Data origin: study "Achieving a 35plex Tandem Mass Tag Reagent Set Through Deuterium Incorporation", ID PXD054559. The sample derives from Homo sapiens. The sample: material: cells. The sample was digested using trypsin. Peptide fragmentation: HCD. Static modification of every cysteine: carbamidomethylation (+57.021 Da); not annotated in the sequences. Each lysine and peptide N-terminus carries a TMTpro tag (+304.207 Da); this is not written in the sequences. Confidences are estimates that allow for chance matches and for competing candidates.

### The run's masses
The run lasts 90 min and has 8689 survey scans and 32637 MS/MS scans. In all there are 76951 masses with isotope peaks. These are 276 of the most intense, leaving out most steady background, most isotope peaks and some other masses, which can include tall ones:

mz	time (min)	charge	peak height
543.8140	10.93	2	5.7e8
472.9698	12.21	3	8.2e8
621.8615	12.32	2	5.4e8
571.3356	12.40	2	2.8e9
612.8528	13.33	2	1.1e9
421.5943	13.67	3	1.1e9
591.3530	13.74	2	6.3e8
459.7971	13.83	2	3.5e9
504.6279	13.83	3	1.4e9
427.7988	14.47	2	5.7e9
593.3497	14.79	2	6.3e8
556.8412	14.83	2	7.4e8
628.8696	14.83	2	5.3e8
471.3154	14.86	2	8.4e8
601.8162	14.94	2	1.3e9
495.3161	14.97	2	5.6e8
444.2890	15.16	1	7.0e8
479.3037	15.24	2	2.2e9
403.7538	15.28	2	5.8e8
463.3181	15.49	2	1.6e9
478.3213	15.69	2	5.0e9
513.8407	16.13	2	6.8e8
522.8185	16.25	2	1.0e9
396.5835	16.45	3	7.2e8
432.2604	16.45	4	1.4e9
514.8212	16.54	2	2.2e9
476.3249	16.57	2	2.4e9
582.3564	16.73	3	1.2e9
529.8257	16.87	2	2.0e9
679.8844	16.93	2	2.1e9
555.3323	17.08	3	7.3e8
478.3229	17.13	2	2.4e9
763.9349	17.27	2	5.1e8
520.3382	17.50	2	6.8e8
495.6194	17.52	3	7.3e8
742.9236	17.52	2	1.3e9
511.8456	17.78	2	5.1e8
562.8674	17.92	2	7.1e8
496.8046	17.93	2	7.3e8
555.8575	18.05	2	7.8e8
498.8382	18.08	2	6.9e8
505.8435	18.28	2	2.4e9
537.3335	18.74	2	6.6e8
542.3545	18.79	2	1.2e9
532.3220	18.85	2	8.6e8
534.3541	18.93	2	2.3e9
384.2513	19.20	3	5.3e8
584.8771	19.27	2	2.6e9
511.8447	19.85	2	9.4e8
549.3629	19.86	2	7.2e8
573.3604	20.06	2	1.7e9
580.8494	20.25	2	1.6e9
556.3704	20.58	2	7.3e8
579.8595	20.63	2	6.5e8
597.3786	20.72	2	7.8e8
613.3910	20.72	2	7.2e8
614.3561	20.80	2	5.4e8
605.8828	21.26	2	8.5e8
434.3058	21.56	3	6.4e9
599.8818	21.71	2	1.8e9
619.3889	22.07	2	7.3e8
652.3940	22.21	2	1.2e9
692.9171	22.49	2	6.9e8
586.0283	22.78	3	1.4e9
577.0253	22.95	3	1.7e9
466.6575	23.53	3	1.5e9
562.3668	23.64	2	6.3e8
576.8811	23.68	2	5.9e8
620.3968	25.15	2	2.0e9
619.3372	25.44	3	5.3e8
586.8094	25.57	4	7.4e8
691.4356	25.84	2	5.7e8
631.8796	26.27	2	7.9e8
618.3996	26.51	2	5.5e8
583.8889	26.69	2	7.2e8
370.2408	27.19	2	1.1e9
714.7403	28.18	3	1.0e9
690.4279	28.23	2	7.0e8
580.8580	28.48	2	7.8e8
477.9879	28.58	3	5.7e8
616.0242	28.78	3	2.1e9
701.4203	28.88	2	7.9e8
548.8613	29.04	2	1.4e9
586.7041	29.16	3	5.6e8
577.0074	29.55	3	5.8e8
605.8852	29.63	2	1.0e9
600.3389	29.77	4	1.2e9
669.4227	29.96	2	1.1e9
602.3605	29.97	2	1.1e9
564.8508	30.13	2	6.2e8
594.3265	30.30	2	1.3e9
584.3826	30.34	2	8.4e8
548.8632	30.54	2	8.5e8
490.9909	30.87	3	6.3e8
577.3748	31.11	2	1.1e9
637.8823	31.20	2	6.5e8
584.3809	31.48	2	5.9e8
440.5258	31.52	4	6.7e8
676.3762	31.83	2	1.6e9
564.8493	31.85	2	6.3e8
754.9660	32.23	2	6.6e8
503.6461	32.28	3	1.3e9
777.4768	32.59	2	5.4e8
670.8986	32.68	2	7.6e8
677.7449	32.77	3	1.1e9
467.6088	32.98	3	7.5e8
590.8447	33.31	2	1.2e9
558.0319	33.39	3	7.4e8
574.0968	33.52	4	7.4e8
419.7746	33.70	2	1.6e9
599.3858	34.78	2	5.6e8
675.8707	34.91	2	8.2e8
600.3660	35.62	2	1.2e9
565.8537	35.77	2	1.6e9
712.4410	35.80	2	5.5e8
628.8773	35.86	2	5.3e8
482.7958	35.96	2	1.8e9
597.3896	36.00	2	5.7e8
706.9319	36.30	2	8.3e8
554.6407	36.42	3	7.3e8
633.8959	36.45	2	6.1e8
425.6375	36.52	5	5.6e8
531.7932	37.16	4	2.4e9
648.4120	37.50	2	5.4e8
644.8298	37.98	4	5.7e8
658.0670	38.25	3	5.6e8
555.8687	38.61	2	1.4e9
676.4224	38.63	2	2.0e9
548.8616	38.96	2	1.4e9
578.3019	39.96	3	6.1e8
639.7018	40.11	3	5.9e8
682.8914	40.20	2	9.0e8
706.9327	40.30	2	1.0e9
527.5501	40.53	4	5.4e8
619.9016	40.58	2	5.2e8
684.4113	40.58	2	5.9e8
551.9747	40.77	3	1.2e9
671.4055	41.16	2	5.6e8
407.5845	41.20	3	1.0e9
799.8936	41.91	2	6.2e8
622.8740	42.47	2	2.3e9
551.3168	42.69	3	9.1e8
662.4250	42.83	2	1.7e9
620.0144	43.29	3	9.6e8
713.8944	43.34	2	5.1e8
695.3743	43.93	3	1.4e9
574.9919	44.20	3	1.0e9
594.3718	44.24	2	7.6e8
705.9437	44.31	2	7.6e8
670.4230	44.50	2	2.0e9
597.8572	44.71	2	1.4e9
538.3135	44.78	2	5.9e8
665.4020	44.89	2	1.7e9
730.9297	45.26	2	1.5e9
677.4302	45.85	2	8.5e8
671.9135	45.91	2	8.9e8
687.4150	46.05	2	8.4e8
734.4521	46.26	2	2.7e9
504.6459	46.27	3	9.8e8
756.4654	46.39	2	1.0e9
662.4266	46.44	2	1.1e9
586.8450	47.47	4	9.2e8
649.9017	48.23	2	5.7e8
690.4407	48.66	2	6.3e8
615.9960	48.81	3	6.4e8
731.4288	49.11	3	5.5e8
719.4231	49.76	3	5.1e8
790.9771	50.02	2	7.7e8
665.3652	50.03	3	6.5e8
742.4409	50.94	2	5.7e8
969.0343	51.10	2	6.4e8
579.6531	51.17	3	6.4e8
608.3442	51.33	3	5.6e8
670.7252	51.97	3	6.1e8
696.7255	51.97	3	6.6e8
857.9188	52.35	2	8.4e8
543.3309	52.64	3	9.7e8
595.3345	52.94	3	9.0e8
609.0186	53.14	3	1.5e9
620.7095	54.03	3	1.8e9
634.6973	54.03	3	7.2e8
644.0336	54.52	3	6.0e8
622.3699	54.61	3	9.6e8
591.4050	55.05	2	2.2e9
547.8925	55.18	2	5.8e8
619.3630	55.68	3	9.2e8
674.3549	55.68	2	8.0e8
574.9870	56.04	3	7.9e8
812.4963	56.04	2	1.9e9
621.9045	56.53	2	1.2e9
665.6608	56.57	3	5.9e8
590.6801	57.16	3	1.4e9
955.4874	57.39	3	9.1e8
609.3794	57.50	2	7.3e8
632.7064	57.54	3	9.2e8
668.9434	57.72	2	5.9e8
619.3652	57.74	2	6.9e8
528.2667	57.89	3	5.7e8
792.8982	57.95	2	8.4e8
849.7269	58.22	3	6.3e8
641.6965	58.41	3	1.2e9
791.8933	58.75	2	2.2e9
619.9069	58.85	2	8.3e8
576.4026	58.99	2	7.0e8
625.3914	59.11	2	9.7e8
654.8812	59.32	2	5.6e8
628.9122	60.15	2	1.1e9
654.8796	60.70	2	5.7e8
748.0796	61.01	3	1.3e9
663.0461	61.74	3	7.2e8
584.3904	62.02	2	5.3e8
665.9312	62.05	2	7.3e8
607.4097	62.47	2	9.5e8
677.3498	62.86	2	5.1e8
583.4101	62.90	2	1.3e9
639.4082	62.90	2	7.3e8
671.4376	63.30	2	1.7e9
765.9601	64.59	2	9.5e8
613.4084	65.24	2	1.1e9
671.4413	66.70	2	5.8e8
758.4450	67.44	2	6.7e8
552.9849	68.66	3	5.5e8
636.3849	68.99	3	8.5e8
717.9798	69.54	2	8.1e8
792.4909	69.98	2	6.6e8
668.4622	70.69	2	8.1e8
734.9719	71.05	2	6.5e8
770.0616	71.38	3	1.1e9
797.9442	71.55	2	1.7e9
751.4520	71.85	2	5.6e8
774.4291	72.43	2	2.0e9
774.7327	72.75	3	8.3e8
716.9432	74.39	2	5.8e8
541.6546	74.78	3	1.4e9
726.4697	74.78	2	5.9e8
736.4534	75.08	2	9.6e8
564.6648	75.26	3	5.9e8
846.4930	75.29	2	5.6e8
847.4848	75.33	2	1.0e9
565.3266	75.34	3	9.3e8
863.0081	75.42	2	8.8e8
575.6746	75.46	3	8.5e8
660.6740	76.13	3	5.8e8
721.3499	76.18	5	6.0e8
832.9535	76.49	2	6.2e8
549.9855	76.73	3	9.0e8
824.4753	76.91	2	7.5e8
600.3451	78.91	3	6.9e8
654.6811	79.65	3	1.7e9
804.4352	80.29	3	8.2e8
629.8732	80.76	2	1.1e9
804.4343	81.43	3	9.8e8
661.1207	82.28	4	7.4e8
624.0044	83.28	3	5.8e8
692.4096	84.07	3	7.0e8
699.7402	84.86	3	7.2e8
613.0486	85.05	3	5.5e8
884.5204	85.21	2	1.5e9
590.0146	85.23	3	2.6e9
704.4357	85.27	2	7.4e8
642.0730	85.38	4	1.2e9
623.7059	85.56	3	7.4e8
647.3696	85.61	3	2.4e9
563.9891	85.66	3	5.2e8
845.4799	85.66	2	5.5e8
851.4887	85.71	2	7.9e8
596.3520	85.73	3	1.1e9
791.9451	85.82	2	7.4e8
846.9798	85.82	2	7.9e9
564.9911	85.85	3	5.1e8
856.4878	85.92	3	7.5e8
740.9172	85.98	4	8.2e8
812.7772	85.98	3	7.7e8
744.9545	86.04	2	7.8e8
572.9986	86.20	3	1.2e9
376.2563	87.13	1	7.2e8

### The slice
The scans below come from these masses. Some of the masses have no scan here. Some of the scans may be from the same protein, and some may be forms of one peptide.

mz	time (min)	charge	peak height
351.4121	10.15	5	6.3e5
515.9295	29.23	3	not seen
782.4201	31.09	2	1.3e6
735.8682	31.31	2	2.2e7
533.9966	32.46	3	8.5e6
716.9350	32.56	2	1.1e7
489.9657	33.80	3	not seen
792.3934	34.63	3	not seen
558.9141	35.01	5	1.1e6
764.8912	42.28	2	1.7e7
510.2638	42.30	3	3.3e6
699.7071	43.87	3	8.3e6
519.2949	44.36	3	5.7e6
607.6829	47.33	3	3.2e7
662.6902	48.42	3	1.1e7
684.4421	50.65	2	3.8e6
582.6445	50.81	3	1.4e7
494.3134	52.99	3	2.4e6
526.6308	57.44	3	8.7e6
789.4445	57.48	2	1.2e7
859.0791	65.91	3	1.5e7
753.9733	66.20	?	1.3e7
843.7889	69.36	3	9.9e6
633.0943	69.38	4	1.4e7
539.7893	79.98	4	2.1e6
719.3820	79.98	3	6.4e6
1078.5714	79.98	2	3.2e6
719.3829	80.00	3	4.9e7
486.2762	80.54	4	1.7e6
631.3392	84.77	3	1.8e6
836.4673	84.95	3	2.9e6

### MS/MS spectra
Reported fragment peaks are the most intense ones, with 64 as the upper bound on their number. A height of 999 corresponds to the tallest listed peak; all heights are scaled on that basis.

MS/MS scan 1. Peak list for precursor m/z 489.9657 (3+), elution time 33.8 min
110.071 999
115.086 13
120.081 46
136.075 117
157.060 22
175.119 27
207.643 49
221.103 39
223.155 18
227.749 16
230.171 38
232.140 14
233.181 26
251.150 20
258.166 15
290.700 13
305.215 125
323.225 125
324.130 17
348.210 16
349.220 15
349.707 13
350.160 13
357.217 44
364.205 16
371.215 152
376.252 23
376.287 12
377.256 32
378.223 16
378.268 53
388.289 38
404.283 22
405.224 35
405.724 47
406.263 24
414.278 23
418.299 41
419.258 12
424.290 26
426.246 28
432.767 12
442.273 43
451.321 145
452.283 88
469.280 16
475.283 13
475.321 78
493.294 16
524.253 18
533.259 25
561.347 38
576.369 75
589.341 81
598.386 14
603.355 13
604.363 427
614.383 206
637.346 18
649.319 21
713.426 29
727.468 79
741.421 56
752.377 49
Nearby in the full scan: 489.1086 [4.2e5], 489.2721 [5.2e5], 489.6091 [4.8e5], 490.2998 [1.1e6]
ID: LGEHLYK
P(correct): 99%
Runners-up: n/a
Protein: Transportin-3 (TNPO3, Q9Y5L0)
Peak identities: 110.071 is Imm-H | 604.363 is b3 | 614.383 is y2 | 371.215 is b4^2 | 451.321 is y1 | 305.215 is cleaved tag | 136.075 is Imm-Y | 727.468 is y3 | 475.321 is b2 | 576.369 is a3 | 741.421 is b4 | 418.299 is b1 | 713.426 is a4 | 251.150 is int HL | 223.155 is int HL-28 | 324.130 is int GEH | 432.767 is y4^2

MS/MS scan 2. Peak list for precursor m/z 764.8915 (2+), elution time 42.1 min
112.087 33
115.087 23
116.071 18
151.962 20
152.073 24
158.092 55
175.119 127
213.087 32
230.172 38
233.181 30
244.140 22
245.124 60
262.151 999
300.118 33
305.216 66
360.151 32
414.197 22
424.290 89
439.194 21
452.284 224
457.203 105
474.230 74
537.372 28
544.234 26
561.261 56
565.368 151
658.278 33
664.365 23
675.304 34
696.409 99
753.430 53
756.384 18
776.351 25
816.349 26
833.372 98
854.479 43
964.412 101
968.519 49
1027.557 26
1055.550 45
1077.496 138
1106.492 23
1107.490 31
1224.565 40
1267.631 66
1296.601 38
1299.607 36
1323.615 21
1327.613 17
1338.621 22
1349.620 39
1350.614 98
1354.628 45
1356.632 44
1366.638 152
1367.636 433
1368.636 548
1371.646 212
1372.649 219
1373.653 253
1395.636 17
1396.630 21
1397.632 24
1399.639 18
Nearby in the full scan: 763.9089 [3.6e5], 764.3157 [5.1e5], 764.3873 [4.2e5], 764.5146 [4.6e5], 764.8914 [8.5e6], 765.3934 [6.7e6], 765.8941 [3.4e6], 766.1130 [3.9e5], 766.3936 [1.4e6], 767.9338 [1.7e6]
ID: FLMGTNSPDSR
P(correct): 99%
Runners-up: n/a
Protein: Inactive C-alpha-formylglycine-generating enzyme 2 (SUMF2, Q8NBJ7)
Peak identities: 262.151 is y2 | 452.284 is b1 | 565.368 is b2 | 1077.496 is y10 | 175.119 is y1 | 457.203 is y4-17 | 964.412 is y9 | 696.409 is b3 | 833.372 is y8 | 424.290 is a1 | 474.230 is y4 | 305.216 is cleaved tag | 1267.631 is b9 | 245.124 is y2-17 | 561.261 is y5 | 158.092 is y1-17 | 753.430 is b4 | 968.519 is b6 | 1055.550 is b7 | 854.479 is b5 | 675.304 is y6 | 300.118 is int SPD | 658.278 is y6-17 | 112.087 is Imm-R-17 | 360.151 is y3-17 | 213.087 is int PD | 537.372 is a2 | 1027.557 is a7 | 544.234 is y5-17 | 816.349 is y8-17 | 776.351 is y7 | 244.140 is y2-18 | 756.384 is parent-17^2

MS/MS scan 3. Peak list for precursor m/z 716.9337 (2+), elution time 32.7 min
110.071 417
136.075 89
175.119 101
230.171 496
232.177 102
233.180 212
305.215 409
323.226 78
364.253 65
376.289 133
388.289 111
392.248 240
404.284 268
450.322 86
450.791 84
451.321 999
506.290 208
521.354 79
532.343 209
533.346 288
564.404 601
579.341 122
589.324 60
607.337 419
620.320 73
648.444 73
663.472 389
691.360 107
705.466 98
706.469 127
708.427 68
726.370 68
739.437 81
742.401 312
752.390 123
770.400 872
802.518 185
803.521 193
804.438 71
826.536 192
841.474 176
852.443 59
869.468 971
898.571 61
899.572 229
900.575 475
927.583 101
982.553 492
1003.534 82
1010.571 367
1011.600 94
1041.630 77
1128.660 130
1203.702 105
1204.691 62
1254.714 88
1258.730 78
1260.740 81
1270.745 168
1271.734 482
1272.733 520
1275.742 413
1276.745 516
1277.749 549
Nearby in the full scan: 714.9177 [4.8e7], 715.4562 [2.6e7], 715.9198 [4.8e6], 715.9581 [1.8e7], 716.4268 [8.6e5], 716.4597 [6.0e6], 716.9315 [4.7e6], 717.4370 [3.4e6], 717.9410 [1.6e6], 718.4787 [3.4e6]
ID: SNTYVIK
P(correct): 99%
Runners-up: n/a
Protein: Protein lin-37 homolog (LIN37, Q96GY3)
Peak identities: 451.321 is y1 | 869.468 is b5 | 770.400 is b4 | 564.404 is y2 | 982.553 is b6 | 607.337 is b3 | 305.215 is cleaved tag | 663.472 is y3 | 742.401 is a4 | 392.248 is b1 | 506.290 is b2 | 826.536 is y4 | 841.474 is a5 | 752.390 is b4-18 | 579.341 is a3 | 927.583 is y5 | 136.075 is Imm-Y | 1041.630 is y6 | 708.427 is parent-17^2 | 364.253 is a1 | 589.324 is b3-18 | 852.443 is b5-17

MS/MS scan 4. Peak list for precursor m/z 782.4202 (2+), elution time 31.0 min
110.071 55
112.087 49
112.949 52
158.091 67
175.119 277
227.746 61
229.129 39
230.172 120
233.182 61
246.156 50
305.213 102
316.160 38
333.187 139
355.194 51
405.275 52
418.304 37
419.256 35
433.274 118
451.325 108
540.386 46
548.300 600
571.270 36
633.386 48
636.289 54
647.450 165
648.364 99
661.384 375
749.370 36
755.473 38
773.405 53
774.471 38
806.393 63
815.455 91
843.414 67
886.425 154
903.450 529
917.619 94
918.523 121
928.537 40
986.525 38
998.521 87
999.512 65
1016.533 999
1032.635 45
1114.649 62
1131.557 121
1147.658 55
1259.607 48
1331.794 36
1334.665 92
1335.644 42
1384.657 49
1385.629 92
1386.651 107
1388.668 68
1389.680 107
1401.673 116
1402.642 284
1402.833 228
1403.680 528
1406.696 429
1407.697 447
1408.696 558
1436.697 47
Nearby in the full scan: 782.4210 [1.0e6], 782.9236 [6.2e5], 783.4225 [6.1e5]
ID: QDLPGLSSESAR
P(correct): 99%
Runners-up: n/a
Protein: Shugoshin 2 (SGO2, Q562F6)
Peak identities: 1016.533 is y10 | 548.300 is b2 | 903.450 is y9 | 661.384 is b3 | 175.119 is y1 | 886.425 is y9-17 | 333.187 is y3 | 1131.557 is y11 | 433.274 is b1 | 305.213 is cleaved tag | 815.455 is b5 | 998.521 is y10-18 | 158.091 is y1-17 | 999.512 is y10-17 | 806.393 is y8 | 636.289 is y6 | 773.405 is parent-18^2 | 405.275 is a1 | 355.194 is int PGLS | 246.156 is y2 | 112.087 is Imm-R-17 | 633.386 is a3 | 928.537 is b6 | 229.129 is y2-17 | 316.160 is y3-17 | 749.370 is y7 | 571.270 is int PGLSSE

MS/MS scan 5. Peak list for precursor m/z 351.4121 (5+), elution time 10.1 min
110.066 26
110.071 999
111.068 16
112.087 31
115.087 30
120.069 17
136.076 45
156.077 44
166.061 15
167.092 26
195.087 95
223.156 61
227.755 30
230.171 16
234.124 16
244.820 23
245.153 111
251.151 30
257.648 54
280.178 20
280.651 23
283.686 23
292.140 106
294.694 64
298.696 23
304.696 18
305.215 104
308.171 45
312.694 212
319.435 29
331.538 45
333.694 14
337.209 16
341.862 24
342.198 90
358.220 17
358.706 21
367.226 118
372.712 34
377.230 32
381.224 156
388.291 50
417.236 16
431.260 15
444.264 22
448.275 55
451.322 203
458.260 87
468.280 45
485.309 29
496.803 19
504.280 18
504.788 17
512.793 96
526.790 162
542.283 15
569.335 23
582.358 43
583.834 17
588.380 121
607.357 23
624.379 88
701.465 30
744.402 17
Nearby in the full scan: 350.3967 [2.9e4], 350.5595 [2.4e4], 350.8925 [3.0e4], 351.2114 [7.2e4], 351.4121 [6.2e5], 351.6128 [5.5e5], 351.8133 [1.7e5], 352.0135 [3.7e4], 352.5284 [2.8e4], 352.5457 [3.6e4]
ID: YRHPGHIHK
P(correct): 99%
Runners-up: n/a
Protein: Malonyl-CoA-acyl carrier protein transacylase, mitochondrial (MCAT, Q8IVS2)
Peak identities: 110.071 is Imm-H | 312.694 is b2^2 | 451.322 is y1 | 526.790 is b6^2 | 381.224 is b3^2 | 588.380 is y2 | 292.140 is int HPG | 305.215 is cleaved tag | 195.087 is int GH | 624.379 is b2 | 458.260 is b5^2 | 294.694 is y2^2 | 223.156 is int HI-28 | 448.275 is y5^2 | 308.171 is int GHI | 136.076 is Imm-Y | 331.538 is y6^3 | 468.280 is b1 | 372.712 is b3-17^2 | 112.087 is Imm-R-17 | 251.151 is int HI | 701.465 is y3 | 167.092 is int GH-28 | 607.357 is b2-17 | 280.178 is y4^3 | 496.803 is y6^2 | 542.283 is int PGHIH

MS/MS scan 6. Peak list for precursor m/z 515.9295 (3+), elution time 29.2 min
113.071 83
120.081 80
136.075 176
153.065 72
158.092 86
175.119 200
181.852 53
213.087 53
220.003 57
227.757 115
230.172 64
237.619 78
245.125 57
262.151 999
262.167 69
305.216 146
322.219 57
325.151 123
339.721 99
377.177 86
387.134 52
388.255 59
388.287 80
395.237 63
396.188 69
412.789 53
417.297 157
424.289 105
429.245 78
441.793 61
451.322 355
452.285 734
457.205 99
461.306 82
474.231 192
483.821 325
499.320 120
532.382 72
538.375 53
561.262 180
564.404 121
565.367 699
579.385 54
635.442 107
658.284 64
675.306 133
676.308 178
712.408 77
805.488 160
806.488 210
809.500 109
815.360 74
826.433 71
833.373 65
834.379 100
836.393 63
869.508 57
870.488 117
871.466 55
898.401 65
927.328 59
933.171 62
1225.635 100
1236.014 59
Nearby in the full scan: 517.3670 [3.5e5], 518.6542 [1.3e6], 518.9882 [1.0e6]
ID: FLM(+15.99)GTNSPDSR picked at isotope +1
P(correct): 99%
Runners-up: n/a
Protein: Inactive C-alpha-formylglycine-generating enzyme 2 (SUMF2, Q8NBJ7)
Peak identities: 262.151 is y2 | 452.285 is b1 | 565.367 is b2 | 175.119 is y1 | 474.231 is y4 | 561.262 is y5 | 676.308 is y6 M+1 | 305.216 is cleaved tag | 675.306 is y6 | 424.289 is a1 | 834.379 is y8 M+1 | 457.205 is y4-17 | 158.092 is y1-17 | 377.177 is y3 | 120.081 is Imm-F | 237.619 is y4^2 | 712.408 is b3 | 815.360 is y8-18 | 833.373 is y8 | 658.284 is y6-17 | 245.125 is y2-17 | 213.087 is int PD

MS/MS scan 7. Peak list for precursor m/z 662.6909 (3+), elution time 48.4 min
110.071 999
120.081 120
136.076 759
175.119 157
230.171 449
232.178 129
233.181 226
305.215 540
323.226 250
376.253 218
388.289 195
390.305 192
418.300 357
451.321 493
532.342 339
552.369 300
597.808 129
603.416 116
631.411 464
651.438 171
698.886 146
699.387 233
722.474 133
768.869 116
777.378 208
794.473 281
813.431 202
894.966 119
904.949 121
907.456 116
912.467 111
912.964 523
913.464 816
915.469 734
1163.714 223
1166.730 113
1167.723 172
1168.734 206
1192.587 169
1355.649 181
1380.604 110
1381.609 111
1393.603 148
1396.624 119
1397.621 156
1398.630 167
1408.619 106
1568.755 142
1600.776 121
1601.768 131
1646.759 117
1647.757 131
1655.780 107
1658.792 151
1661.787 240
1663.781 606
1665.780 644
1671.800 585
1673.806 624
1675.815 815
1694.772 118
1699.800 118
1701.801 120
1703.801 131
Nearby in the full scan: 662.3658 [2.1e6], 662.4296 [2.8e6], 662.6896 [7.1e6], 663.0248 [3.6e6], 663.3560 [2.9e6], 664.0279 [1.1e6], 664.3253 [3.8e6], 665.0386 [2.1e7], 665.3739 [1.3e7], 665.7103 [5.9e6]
ID: INVYYNEAAGNK + a sodium ion in place of a proton (+21.982 Da) (site open)
P(correct): 90%
Runners-up: n/a
Protein: Tubulin beta-2A chain (TUBB2A, Q13885)
Peak identities: 136.076 is Imm-Y | 915.469 is y6 | 305.215 is cleaved tag | 451.321 is y1 | 631.411 is b3 | 418.300 is b1 | 532.342 is b2 | 794.473 is b4 | 390.305 is a1 | 1355.649 is y9 | 1192.587 is y8 | 1568.755 is y11 | 603.416 is a3

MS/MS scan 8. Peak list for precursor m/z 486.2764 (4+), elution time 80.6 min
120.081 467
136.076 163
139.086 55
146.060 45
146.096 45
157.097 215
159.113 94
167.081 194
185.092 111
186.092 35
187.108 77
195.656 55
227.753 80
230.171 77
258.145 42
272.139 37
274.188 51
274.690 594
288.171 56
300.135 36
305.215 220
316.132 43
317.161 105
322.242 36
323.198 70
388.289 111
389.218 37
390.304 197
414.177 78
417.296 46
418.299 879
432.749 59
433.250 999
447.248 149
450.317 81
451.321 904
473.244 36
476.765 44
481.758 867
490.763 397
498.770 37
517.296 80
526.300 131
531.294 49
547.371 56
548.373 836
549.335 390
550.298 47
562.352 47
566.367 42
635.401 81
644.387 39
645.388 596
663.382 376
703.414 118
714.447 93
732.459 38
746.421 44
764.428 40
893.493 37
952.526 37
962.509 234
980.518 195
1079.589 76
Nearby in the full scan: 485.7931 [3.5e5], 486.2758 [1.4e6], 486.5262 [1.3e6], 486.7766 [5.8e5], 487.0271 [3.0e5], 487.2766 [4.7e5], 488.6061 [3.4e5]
ID: IMNT(-18.01)FSVMPSPK
P(correct): 45%
Runners-up: IMNTFS(-18.01)VMPSPK (35%)
Too few site-determining ions to place the modification firmly.
Protein: Tubulin beta-2A chain (TUBB2A, Q13885) (or a close relative), if the peptide is right
Peak identities (first sequence): 451.321 is y1 | 418.299 is b1 | 548.373 is y2 | 274.690 is y2^2 | 120.081 is Imm-F | 549.335 is b2 | 663.382 is b3 | 962.509 is b6-18 | 305.215 is cleaved tag | 157.097 is int PS-28 | 390.304 is a1 | 980.518 is b6 | 167.081 is int PS-18 | 185.092 is int PS | 159.113 is int SV-28 | 714.447 is y4-18 | 635.401 is y3 | 187.108 is int SV | 1079.589 is b7 | 746.421 is b4 | 316.132 is int MPS | 732.459 is y4 | 952.526 is a6 | 893.493 is b5

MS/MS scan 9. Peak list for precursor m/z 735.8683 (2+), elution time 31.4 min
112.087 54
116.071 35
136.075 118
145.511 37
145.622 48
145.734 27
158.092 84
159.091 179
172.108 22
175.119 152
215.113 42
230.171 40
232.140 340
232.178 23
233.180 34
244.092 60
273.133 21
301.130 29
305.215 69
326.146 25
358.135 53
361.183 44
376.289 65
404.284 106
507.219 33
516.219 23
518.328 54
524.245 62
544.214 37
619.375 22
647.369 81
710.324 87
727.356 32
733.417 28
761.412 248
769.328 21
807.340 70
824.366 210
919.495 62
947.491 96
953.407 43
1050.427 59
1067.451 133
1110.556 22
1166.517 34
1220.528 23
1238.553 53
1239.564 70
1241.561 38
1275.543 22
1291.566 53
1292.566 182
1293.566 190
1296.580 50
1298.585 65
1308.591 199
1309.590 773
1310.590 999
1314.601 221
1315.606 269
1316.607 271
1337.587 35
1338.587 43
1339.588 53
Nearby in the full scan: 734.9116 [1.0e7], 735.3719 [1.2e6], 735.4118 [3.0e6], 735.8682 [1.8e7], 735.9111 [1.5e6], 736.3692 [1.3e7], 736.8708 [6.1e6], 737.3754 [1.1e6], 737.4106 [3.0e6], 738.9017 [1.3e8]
ID: VNENWYEGR
P(correct): 99%
Runners-up: n/a
Protein: Vinexin (SORBS3, O60504)
Peak identities: 232.140 is y2 | 761.412 is b4 | 824.366 is y6 | 159.091 is Imm-W | 175.119 is y1 | 1067.451 is y8 | 136.075 is Imm-Y | 404.284 is b1 | 947.491 is b5 | 710.324 is y5 | 158.092 is y1-17 | 647.369 is b3 | 807.340 is y6-17 | 305.215 is cleaved tag | 376.289 is a1 | 524.245 is y4 | 919.495 is a5 | 1050.427 is y8-17 | 518.328 is b2 | 112.087 is Imm-R-17 | 358.135 is int NEN | 361.183 is y3 | 953.407 is y7 | 215.113 is y2-17 | 544.214 is int NENW | 507.219 is y4-17 | 727.356 is parent-17^2 | 733.417 is a4 | 619.375 is a3 | 1110.556 is b6

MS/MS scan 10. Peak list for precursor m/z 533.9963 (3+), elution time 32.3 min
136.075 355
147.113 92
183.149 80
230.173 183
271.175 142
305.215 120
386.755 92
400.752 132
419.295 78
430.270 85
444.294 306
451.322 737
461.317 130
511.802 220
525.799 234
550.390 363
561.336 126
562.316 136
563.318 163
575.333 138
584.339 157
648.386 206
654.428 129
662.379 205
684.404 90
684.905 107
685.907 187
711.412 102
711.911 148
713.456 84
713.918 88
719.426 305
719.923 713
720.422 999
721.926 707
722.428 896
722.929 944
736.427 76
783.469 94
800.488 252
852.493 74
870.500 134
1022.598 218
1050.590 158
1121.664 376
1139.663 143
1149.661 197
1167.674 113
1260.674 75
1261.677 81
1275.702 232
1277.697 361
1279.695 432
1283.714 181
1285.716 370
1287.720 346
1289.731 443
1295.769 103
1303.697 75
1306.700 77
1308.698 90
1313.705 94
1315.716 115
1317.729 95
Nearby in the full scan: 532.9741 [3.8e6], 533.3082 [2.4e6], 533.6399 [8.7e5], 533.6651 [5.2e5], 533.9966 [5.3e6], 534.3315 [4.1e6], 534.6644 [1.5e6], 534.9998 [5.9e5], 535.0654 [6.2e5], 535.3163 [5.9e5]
ID: RPLESYVK
P(correct): 99%
Runners-up: n/a
Protein: Polypeptide N-acetylgalactosaminyltransferase 1 (GALNT1, Q10472)
Peak identities: 451.322 is y1 | 1121.664 is y7-18 | 550.390 is y2 | 136.075 is Imm-Y | 800.488 is b4 | 525.799 is b6^2 | 1022.598 is a6 | 1149.661 is b7 | 1050.590 is b6 | 1139.663 is y7 | 271.175 is b2-17^2 | 575.333 is b7^2 | 870.500 is b5-17 | 400.752 is b4^2 | 461.317 is b1 | 654.428 is b3-17 | 561.336 is y7-18^2 | 305.215 is cleaved tag | 783.469 is b4-17 | 713.456 is y3

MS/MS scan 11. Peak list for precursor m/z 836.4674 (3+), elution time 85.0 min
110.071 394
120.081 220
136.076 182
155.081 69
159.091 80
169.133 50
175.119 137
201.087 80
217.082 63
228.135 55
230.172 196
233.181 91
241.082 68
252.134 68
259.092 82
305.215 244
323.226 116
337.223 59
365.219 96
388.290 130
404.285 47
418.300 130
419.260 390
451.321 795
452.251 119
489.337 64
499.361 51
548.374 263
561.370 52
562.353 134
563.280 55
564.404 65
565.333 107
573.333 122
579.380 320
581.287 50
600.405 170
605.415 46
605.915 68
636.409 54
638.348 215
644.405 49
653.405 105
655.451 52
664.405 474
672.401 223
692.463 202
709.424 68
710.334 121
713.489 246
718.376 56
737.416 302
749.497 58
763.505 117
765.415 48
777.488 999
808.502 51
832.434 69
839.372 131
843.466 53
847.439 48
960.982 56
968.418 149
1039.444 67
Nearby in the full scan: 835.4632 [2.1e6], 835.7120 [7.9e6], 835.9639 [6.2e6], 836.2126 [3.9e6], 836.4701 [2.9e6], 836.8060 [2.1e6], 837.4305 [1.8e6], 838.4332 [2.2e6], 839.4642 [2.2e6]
ID: M(+15.99)LVIPPGLSEEEEALQK
P(correct): 99%
Runners-up: n/a
Protein: Negative elongation factor E (NELFE, P18615)
Peak identities: 777.488 is b4 | 451.321 is y1 | 664.405 is b3 | 579.380 is y2 | 713.489 is b4-64 | 305.215 is cleaved tag | 692.463 is y3 | 600.405 is b3-64 | 562.353 is y2-17 | 452.251 is b1 | 763.505 is y4 | 565.333 is b2 | 365.219 is int IPPG | 252.134 is int PPG | 749.497 is a4 | 636.409 is a3 | 561.370 is y2-18

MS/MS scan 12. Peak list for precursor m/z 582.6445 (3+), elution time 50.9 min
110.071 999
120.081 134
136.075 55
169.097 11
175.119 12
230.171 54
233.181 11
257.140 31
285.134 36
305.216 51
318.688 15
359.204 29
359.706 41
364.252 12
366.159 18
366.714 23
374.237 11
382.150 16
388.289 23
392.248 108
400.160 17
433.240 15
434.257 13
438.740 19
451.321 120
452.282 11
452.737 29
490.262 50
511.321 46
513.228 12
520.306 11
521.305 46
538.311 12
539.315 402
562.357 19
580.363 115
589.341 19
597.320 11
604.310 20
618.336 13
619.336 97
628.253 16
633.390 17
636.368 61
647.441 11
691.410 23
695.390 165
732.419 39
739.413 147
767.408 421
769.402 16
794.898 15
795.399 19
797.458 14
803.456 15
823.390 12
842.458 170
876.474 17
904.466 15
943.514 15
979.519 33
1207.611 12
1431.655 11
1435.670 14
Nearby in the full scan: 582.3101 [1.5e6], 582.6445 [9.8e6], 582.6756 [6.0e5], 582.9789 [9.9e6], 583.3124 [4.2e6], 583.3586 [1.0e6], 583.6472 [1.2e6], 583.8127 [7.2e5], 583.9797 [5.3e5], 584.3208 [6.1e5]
ID: SFPMHFDEK
P(correct): 99%
Runners-up: n/a
Protein: ERO1-like protein beta (ERO1B, Q86YB8)
Peak identities: 110.071 is Imm-H | 767.408 is b4 | 539.315 is b2 | 842.458 is y4 | 695.390 is y3 | 739.413 is a4 | 120.081 is Imm-F | 451.321 is y1 | 580.363 is y2 | 392.248 is b1 | 636.368 is b3 | 305.216 is cleaved tag | 490.262 is y5^2 | 511.321 is a2 | 521.305 is b2-18 | 285.134 is int HF | 979.519 is y5 | 257.140 is int HF-28 | 452.737 is b5^2 | 604.310 is y7^2 | 562.357 is y2-18 | 366.159 is int PMH | 400.160 is int HFD | 876.474 is a5 | 628.253 is int PMHFD | 904.466 is b5 | 1207.611 is y7 | 364.252 is a1 | 513.228 is int FPMH

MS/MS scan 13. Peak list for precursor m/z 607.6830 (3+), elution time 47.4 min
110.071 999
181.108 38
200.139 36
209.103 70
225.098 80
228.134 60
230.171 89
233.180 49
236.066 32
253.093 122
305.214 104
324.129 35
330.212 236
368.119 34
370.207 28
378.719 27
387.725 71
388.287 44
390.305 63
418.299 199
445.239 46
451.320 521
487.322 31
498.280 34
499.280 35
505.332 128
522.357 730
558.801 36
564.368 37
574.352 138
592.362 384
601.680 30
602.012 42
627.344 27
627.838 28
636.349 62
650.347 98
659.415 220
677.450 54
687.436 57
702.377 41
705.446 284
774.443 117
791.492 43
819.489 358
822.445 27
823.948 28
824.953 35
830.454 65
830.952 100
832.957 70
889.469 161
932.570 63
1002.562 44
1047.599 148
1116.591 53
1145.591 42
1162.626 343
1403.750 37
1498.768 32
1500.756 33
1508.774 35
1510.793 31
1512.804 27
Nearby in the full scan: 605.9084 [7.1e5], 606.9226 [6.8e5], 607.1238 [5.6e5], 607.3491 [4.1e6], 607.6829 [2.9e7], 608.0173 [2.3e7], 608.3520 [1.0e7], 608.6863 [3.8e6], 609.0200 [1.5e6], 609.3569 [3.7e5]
ID: LSSLNLDDHAK
P(correct): 99%
Runners-up: n/a
Protein: Small ribosomal subunit protein mS35 (MRPS35, P82673)
Peak identities: 110.071 is Imm-H | 522.357 is y2 | 451.320 is y1 | 592.362 is b3 | 819.489 is b5 | 1162.626 is b8 | 705.446 is b4 | 330.212 is y3^2 | 659.415 is y3 | 418.299 is b1 | 889.469 is y5 | 1047.599 is b7 | 574.352 is b3-18 | 505.332 is b2 | 253.093 is int DH | 774.443 is y4 | 305.214 is cleaved tag | 650.347 is b9^2 | 225.098 is int DH-28 | 387.725 is y4^2 | 209.103 is int HA | 932.570 is b6 | 390.305 is a1 | 228.134 is int LN | 687.436 is b4-18 | 677.450 is a4 | 1116.591 is y7 | 445.239 is y5^2 | 1002.562 is y6 | 791.492 is a5 | 602.012 is parent-17^3 | 1145.591 is b8-17 | 702.377 is y10^2 | 181.108 is int HA-28 | 1403.750 is y10 | 564.368 is a3 | 200.139 is int LN-28 | 558.801 is y7^2 | 324.129 is int DHA | 368.119 is int DDH | 487.322 is b2-18 | 601.680 is parent-18^3 | 378.719 is y4-18^2

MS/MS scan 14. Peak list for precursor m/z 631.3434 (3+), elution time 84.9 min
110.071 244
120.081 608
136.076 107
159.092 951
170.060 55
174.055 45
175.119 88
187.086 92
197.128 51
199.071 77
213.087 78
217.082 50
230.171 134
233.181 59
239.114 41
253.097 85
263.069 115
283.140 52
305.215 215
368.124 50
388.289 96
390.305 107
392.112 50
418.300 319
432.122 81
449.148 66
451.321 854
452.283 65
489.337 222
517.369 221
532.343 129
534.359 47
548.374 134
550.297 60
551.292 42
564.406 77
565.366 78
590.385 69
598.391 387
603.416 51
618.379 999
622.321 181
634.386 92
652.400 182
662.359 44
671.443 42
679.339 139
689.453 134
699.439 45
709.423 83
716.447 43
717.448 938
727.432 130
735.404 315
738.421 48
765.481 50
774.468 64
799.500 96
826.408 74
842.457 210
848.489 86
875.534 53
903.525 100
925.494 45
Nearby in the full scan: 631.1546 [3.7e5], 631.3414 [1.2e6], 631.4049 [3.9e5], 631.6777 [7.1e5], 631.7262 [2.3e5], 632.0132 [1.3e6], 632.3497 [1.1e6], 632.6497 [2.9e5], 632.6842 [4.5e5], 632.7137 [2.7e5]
ID: LAEVWM(+15.99)DEFK
P(correct): 99%
Runners-up: n/a
Protein: Polypeptide N-acetylgalactosaminyltransferase 1 (GALNT1, Q10472) (or a close relative)
Peak identities: 618.379 is b3 | 159.092 is Imm-W | 717.448 is b4 | 451.321 is y1 | 120.081 is Imm-F | 598.391 is y2 | 418.300 is b1 | 489.337 is b2 | 305.215 is cleaved tag | 842.457 is y4 | 689.453 is a4 | 727.432 is y3 | 263.069 is int M(+15.99)D | 390.305 is a1 | 903.525 is b5 | 709.423 is y3-18 | 590.385 is a3 | 449.148 is int WM(+15.99)D | 875.534 is a5 | 392.112 is int M(+15.99)DE | 699.439 is b4-18 | 925.494 is y5-64

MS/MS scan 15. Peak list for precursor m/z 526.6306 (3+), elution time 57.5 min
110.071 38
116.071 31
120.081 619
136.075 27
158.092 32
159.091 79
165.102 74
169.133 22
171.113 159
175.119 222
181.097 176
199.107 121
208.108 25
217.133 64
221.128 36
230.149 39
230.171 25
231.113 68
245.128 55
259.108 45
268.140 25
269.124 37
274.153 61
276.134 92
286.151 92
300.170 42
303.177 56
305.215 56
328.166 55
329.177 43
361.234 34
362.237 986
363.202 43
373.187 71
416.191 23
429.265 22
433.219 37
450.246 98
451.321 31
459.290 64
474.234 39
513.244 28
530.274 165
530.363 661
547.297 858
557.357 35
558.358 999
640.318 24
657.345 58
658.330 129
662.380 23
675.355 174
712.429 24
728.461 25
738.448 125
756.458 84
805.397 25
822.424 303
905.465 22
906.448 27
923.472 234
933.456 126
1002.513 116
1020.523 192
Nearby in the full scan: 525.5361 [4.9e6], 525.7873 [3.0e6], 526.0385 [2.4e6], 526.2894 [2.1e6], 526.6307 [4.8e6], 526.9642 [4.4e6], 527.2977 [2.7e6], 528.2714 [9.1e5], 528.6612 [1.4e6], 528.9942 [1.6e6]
ID: GPVPTFQPFQR
P(correct): 99%
Runners-up: n/a
Protein: Negative elongation factor E (NELFE, P18615)
Peak identities: 558.358 is b3 | 362.237 is b1 | 547.297 is y4 | 530.363 is a3 | 120.081 is Imm-F | 822.424 is y6 | 923.472 is y7 | 175.119 is y1 | 1020.523 is y8 | 181.097 is int PT-18 | 675.355 is y5 | 530.274 is y4-17 | 171.113 is int PT-28 | 658.330 is y5-17 | 738.448 is b5-18 | 199.107 is int PT | 1002.513 is y8-18 | 450.246 is y3 | 276.134 is int FQ | 286.151 is y2-17 | 756.458 is b5 | 373.187 is int FQP | 217.133 is int PF-28 | 459.290 is b2 | 274.153 is y4^2 | 305.215 is cleaved tag | 303.177 is y2 | 245.128 is int PF | 474.234 is int PTFQ | 433.219 is y3-17 | 158.092 is y1-17 | 906.448 is y7-17 | 728.461 is a5 | 805.397 is y6-17 | 905.465 is y7-18

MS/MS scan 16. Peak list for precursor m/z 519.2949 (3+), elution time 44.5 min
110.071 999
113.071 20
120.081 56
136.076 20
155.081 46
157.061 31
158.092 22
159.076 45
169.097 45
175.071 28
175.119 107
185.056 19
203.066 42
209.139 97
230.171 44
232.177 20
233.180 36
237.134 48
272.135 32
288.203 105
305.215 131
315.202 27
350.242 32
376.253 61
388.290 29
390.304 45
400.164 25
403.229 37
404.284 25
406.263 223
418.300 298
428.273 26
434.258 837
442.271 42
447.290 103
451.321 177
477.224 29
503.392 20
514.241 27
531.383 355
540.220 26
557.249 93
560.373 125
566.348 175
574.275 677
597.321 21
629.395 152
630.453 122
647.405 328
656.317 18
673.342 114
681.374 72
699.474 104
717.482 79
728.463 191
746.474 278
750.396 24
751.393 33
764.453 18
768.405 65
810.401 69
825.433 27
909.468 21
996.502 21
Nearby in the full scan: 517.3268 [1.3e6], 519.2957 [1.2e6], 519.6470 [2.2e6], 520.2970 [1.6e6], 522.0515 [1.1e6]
ID: AALSVHVPGMNR
P(correct): 99%
Runners-up: n/a
Protein: Lysine-specific histone demethylase 2 (KDM1B, Q8NB78)
Peak identities: 110.071 is Imm-H | 574.275 is y5 | 647.405 is b4 | 746.474 is b5 | 728.463 is b5-18 | 629.395 is b4-18 | 305.215 is cleaved tag | 560.373 is b3 | 673.342 is y6 | 175.119 is y1 | 447.290 is b2 | 209.139 is int VH-28 | 557.249 is y5-17 | 810.401 is y7 | 376.253 is b1 | 237.134 is int VH | 155.081 is int PG | 442.271 is b6^2 | 272.135 is y2-17 | 477.224 is y4 | 400.164 is int PGMN | 158.092 is y1-17 | 909.468 is y8 | 996.502 is y9 | 656.317 is y6-17

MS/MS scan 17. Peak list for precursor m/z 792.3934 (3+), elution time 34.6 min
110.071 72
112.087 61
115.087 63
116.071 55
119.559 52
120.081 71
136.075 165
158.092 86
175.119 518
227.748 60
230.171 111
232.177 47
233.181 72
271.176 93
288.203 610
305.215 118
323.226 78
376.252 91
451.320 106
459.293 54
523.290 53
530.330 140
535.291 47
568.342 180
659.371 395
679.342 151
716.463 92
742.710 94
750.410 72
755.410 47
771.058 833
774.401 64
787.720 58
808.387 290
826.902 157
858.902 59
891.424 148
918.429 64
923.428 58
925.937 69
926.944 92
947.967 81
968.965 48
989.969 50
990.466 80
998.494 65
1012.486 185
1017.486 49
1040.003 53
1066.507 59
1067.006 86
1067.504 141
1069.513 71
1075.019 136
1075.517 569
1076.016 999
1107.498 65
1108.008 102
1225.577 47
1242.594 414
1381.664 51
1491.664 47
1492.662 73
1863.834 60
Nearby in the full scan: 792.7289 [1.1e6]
ID: AM(+15.99)YQYRPQNEDELELR
P(correct): 99%
Runners-up: n/a
Protein: Vinexin (SORBS3, O60504)
Peak identities: 771.058 is parent-64^3 | 288.203 is y2 | 175.119 is y1 | 1242.594 is y10 | 659.371 is y5 | 136.075 is Imm-Y | 530.330 is y4 | 305.215 is cleaved tag | 271.176 is y2-17 | 926.944 is y14^2 | 376.252 is b1 | 158.092 is y1-17 | 750.410 is b4-64 | 774.401 is y6 | 918.429 is y14-17^2 | 112.087 is Imm-R-17 | 858.902 is b11^2 | 923.428 is b12^2 | 523.290 is b2 | 1381.664 is y11-17 | 1017.486 is y8 | 1225.577 is y10-17

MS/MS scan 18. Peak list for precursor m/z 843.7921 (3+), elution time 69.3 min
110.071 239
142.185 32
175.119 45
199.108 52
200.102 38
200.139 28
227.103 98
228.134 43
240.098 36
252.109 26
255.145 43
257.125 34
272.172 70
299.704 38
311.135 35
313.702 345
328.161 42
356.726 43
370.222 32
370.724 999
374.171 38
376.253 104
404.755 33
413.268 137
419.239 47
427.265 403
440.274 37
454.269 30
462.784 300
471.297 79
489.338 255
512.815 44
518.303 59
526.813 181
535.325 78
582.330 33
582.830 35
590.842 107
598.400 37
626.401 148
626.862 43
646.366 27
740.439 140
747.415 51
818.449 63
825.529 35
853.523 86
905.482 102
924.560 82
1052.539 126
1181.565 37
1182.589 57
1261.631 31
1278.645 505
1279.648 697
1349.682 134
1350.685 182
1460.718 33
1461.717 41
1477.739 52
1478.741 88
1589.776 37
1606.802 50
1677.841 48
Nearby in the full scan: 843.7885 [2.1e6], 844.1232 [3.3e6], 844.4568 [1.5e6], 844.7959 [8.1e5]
ID: ALHNLAQQAPEFSATQVFPR
P(correct): 99%
Runners-up: n/a
Protein: Tubulin-specific chaperone D (TBCD, Q9BTW9)
Peak identities: 370.724 is b4^2 | 1279.648 is y11 M+1 | 1278.645 is y11 | 427.265 is b5^2 | 313.702 is b3^2 | 462.784 is b6^2 | 489.338 is b2 | 110.071 is Imm-H | 1350.685 is y12 M+1 | 526.813 is b7^2 | 626.401 is b3 | 740.439 is b4 | 1349.682 is y12 | 1052.539 is y9 | 590.842 is b8^2 | 376.253 is b1 | 905.482 is y8 | 227.103 is int PE | 1478.741 is y13 M+1 | 853.523 is b5 | 924.560 is b6 | 272.172 is y2 | 818.449 is y7 | 518.303 is y4 | 1477.739 is y13 | 199.108 is int PE-28 | 747.415 is y6 | 419.239 is y3 | 175.119 is y1 | 255.145 is y2-17 | 228.134 is int NL | 328.161 is int AQQ | 1461.717 is y13-17 M+1 | 200.102 is int AQ | 374.171 is int PEF | 598.400 is a3 | 582.830 is b8-17^2 M+1 | 825.529 is a5 | 257.125 is int QQ | 1460.718 is y13-17 | 582.330 is b8-17^2 | 1261.631 is y11-17 | 454.269 is b6-17^2 | 200.139 is int NL-28 | 646.366 is y5 | 252.109 is int HN

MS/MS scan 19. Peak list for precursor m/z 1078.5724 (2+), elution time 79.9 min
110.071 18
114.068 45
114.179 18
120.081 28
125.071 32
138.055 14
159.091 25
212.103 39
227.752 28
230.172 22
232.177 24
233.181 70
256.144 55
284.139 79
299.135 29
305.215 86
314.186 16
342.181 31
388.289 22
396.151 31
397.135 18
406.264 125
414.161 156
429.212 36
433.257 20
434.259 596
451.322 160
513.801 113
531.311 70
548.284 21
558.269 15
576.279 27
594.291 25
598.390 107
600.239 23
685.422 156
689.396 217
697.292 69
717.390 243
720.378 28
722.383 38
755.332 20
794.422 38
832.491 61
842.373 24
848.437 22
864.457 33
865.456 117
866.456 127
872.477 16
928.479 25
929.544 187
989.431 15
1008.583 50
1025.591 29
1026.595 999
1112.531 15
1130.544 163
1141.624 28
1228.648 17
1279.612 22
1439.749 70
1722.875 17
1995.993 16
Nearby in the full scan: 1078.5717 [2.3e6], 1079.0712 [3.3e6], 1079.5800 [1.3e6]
ID: EPWPNSDPPFSFK
P(correct): 99%
Runners-up: n/a
Protein: Integrin beta-4 (ITGB4, P16144)
Peak identities: 1026.595 is y6 | 434.259 is b1 | 717.390 is b3 | 689.396 is a3 | 929.544 is y5 | 1130.544 is b7 | 451.322 is y1 | 685.422 is y3 | 414.161 is int PNSD | 406.264 is a1 | 513.801 is y6^2 | 598.390 is y2 | 305.215 is cleaved tag | 284.139 is int PW | 531.311 is b2 | 1439.749 is y10 | 697.292 is int PWPNSD | 832.491 is y4 | 256.144 is int PW-28 | 1008.583 is y6-18 | 212.103 is int PN | 429.212 is int PPFS | 342.181 is int PPF | 299.135 is int PNS | 1141.624 is y7 | 720.378 is y10^2 | 120.081 is Imm-F | 576.279 is int PPFSF | 159.091 is Imm-W | 928.479 is b5 | 1228.648 is y8 | 1722.875 is y12 | 1112.531 is b7-18

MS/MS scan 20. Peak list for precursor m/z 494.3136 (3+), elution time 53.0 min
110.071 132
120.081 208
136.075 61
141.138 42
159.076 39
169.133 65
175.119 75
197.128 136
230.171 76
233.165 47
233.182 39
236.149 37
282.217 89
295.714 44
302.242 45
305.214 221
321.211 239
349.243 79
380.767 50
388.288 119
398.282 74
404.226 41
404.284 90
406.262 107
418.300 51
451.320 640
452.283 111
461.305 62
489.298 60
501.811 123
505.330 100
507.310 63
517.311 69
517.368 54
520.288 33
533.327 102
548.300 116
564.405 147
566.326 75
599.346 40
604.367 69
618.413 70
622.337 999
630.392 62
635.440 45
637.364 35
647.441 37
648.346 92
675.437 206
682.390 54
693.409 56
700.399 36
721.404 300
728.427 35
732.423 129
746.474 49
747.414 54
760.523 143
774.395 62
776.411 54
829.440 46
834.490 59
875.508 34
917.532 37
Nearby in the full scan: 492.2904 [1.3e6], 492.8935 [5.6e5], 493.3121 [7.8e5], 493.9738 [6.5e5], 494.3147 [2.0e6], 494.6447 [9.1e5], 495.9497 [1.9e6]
ID: TTDVLT(-18.01)IK
P(correct): 90%
Runners-up: n/a
Protein: Small ribosomal subunit protein mS35 (MRPS35, P82673)
Peak identities: 622.337 is b3 | 451.320 is y1 | 721.404 is b4 | 305.214 is cleaved tag | 564.405 is y2 | 760.523 is y4 | 406.262 is b1 | 507.310 is b2 | 489.298 is b2-18 | 834.490 is b5 | 693.409 is a4 | 380.767 is y4^2 | 917.532 is b6 | 647.441 is y3

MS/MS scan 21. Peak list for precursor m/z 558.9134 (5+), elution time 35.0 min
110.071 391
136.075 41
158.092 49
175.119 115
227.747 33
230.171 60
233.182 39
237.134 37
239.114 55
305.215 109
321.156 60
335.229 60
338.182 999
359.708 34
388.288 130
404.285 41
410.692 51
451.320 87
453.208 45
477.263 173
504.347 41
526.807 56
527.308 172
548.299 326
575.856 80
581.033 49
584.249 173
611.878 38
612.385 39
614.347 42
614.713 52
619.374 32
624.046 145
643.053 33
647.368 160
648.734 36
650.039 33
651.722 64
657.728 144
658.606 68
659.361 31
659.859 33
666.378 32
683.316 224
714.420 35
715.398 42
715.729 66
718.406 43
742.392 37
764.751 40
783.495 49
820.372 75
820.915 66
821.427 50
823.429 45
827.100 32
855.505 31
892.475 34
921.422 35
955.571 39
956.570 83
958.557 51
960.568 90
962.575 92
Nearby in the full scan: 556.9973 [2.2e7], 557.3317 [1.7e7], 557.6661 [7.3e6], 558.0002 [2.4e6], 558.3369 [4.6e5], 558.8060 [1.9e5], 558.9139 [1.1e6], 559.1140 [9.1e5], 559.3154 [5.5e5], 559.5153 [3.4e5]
ID: GDAVAKASKETHVMDYR
P(correct): 99%
Runners-up: n/a
Protein: Proteasome activator complex subunit 2 (PSME2, Q9UL46)
Peak identities: 338.182 is y2 | 110.071 is Imm-H | 548.299 is b3 | 683.316 is y5 | 477.263 is b2 | 584.249 is y4 | 647.368 is b4 | 624.046 is b10^3 | 657.728 is b11^3 | 175.119 is y1 | 305.215 is cleaved tag | 575.856 is b6^2 | 820.372 is y6 | 820.915 is y11^2 | 715.729 is y13^3 M+1 | 321.156 is y2-17 | 239.114 is int TH | 410.692 is y6^2 | 581.033 is b9^3 | 158.092 is y1-17 | 453.208 is y3 | 718.406 is b5 | 715.398 is y13^3 | 504.347 is int AK | 136.075 is Imm-Y | 237.134 is int HV | 921.422 is y7 | 619.374 is a4

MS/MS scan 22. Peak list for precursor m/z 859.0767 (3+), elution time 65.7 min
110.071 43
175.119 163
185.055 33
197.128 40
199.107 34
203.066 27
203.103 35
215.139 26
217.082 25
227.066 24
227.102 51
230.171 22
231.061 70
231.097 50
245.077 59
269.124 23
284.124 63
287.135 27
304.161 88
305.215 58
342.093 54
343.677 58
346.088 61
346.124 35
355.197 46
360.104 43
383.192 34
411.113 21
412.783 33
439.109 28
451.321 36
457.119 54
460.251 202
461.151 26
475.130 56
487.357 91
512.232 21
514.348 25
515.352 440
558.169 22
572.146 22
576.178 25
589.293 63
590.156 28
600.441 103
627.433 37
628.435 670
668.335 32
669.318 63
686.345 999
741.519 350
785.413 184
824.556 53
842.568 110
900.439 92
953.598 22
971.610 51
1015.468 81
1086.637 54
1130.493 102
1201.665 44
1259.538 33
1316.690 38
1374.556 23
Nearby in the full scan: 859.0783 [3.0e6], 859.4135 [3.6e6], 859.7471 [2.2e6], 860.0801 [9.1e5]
ID: PLILTEDDDEDDDVPEGVER
P(correct): 99%
Runners-up: n/a
Protein: Tubulin-specific chaperone D (TBCD, Q9BTW9)
Peak identities: 686.345 is y6 | 628.435 is b3 | 515.352 is b2 | 741.519 is b4 | 460.251 is y4 | 785.413 is y7 | 175.119 is y1 | 842.568 is b5 | 600.441 is a3 | 1130.493 is y10 | 900.439 is y8 | 487.357 is a2 | 304.161 is y2 | 1015.468 is y9 | 231.061 is int DD | 284.124 is int PEG | 589.293 is y5 | 669.318 is y6-17 | 346.088 is int DDD | 245.077 is int ED | 305.215 is cleaved tag | 343.677 is y6^2 | 475.130 is int EDDD | 342.093 is int EDD-18 | 1086.637 is b7 | 824.556 is b5-18 | 971.610 is b6 | 227.102 is int PE | 231.097 is int TE | 1201.665 is b8 | 360.104 is int EDD | 197.128 is int VP | 1316.690 is b9 | 203.103 is int TE-28 | 346.124 is int TED | 383.192 is int VPEG | 199.107 is int PE-28 | 1259.538 is y11 | 668.335 is y6-18 | 287.135 is y2-17 | 203.066 is int DD-28 | 461.151 is int TEDD | 215.139 is int LT | 217.082 is int ED-28 | 227.066 is int ED-18 | 1374.556 is y12 | 953.598 is b6-18 | 512.232 is int PEGVE

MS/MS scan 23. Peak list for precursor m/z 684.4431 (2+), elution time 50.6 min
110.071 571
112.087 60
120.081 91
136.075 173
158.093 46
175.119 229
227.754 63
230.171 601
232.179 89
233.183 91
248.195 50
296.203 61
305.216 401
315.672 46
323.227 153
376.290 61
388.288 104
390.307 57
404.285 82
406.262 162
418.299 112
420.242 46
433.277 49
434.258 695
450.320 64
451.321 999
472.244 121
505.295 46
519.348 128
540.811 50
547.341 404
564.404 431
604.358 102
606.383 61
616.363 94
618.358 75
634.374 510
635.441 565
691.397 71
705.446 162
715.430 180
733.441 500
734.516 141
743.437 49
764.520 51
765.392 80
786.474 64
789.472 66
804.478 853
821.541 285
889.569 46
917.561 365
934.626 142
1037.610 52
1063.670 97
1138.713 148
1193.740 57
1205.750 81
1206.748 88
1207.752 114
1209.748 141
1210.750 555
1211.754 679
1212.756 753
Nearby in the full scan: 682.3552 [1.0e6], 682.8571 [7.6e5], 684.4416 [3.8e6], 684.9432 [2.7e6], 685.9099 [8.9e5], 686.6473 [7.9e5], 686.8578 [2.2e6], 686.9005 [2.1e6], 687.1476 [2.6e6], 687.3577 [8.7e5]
ID: EISVAIK
P(correct): 99%
Runners-up: n/a
Protein: Ephrin type-A receptor 3 (EPHA3, P29320)
Peak identities: 451.321 is y1 | 804.478 is b5 | 434.258 is b1 | 635.441 is y3 | 634.374 is b3 | 733.441 is b4 | 564.404 is y2 | 547.341 is b2 | 305.216 is cleaved tag | 917.561 is b6 | 821.541 is y5 | 715.430 is b4-18 | 406.262 is a1 | 705.446 is a4 | 934.626 is y6 | 734.516 is y4 | 519.348 is a2 | 616.363 is b3-18 | 786.474 is b5-18 | 606.383 is a3 | 889.569 is a6

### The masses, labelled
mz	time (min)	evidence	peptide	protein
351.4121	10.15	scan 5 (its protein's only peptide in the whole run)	YRHPGHIHK	MCAT (rests on one peptide)
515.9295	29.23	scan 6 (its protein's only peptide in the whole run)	FLM(+15.99)GTNSPDSR picked at isotope +1	SUMF2 (rests on one peptide)
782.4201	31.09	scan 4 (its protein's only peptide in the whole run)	QDLPGLSSESAR	SGO2 (rests on one peptide)
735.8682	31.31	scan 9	VNENWYEGR	SORBS3
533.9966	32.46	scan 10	RPLESYVK	GALNT1
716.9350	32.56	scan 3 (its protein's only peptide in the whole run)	SNTYVIK	LIN37 (rests on one peptide)
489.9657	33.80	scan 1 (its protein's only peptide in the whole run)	LGEHLYK	TNPO3 (rests on one peptide)
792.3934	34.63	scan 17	AM(+15.99)YQYRPQNEDELELR	SORBS3
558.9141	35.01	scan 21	GDAVAKASKETHVMDYR	PSME2
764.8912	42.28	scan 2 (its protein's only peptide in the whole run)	FLMGTNSPDSR	SUMF2 (rests on one peptide)
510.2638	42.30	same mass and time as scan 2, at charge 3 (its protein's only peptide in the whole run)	FLMGTNSPDSR	SUMF2 (rests on one peptide)
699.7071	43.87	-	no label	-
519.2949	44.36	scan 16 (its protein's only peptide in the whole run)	AALSVHVPGMNR	KDM1B (rests on one peptide)
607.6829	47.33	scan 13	LSSLNLDDHAK	MRPS35
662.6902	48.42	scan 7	INVYYNEAAGNK with a sodium ion in place of a proton (+21.982 Da); the site is not settled	TUBB2A
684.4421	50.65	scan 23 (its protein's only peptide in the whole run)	EISVAIK	EPHA3 (rests on one peptide)
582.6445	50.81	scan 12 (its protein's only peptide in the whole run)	SFPMHFDEK	ERO1B (rests on one peptide)
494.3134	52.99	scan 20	TTDVLT(-18.01)IK	MRPS35
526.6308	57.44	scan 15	GPVPTFQPFQR	NELFE
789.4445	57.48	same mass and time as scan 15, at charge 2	GPVPTFQPFQR	NELFE
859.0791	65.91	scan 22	PLILTEDDDEDDDVPEGVER	TBCD
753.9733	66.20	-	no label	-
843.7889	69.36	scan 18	ALHNLAQQAPEFSATQVFPR	TBCD
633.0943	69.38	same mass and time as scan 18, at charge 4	ALHNLAQQAPEFSATQVFPR	TBCD
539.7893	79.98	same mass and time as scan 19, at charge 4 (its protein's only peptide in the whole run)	EPWPNSDPPFSFK	ITGB4 (rests on one peptide)
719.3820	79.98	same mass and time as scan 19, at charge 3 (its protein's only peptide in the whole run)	EPWPNSDPPFSFK	ITGB4 (rests on one peptide)
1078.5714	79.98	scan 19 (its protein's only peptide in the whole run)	EPWPNSDPPFSFK	ITGB4 (rests on one peptide)
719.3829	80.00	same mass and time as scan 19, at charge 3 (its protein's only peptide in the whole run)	EPWPNSDPPFSFK	ITGB4 (rests on one peptide)
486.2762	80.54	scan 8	IMNT(-18.01)FSVMPSPK (only a guess)	TUBB2A (or a close relative), if the peptide is right
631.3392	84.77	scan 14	LAEVWM(+15.99)DEFK	GALNT1 (or a close relative)
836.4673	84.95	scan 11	M(+15.99)LVIPPGLSEEEEALQK	NELFE

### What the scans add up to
- Scans 9 and 17: 2 peptides of Vinexin (SORBS3, O60504). These scans cover residues 487-495 and 619-634 of its 671 residues.
- Scans 10 and 14: 2 peptides of Polypeptide N-acetylgalactosaminyltransferase 1 (GALNT1, Q10472). These scans cover residues 165-172 and 369-378 of its 559 residues. 1 of the peptides could also come from a close relative.
- Scans 11 and 15: 2 peptides of Negative elongation factor E (NELFE, P18615). These scans cover residues 1-17 and 102-112 of its 380 residues.
- Scans 13 and 20: 2 peptides of Small ribosomal subunit protein mS35 (MRPS35, P82673). These scans cover residues 177-187 and 201-208 of its 323 residues.
- Scans 18 and 22: 2 peptides of Tubulin-specific chaperone D (TBCD, Q9BTW9). These scans cover residues 341-360 and 586-605 of its 1192 residues.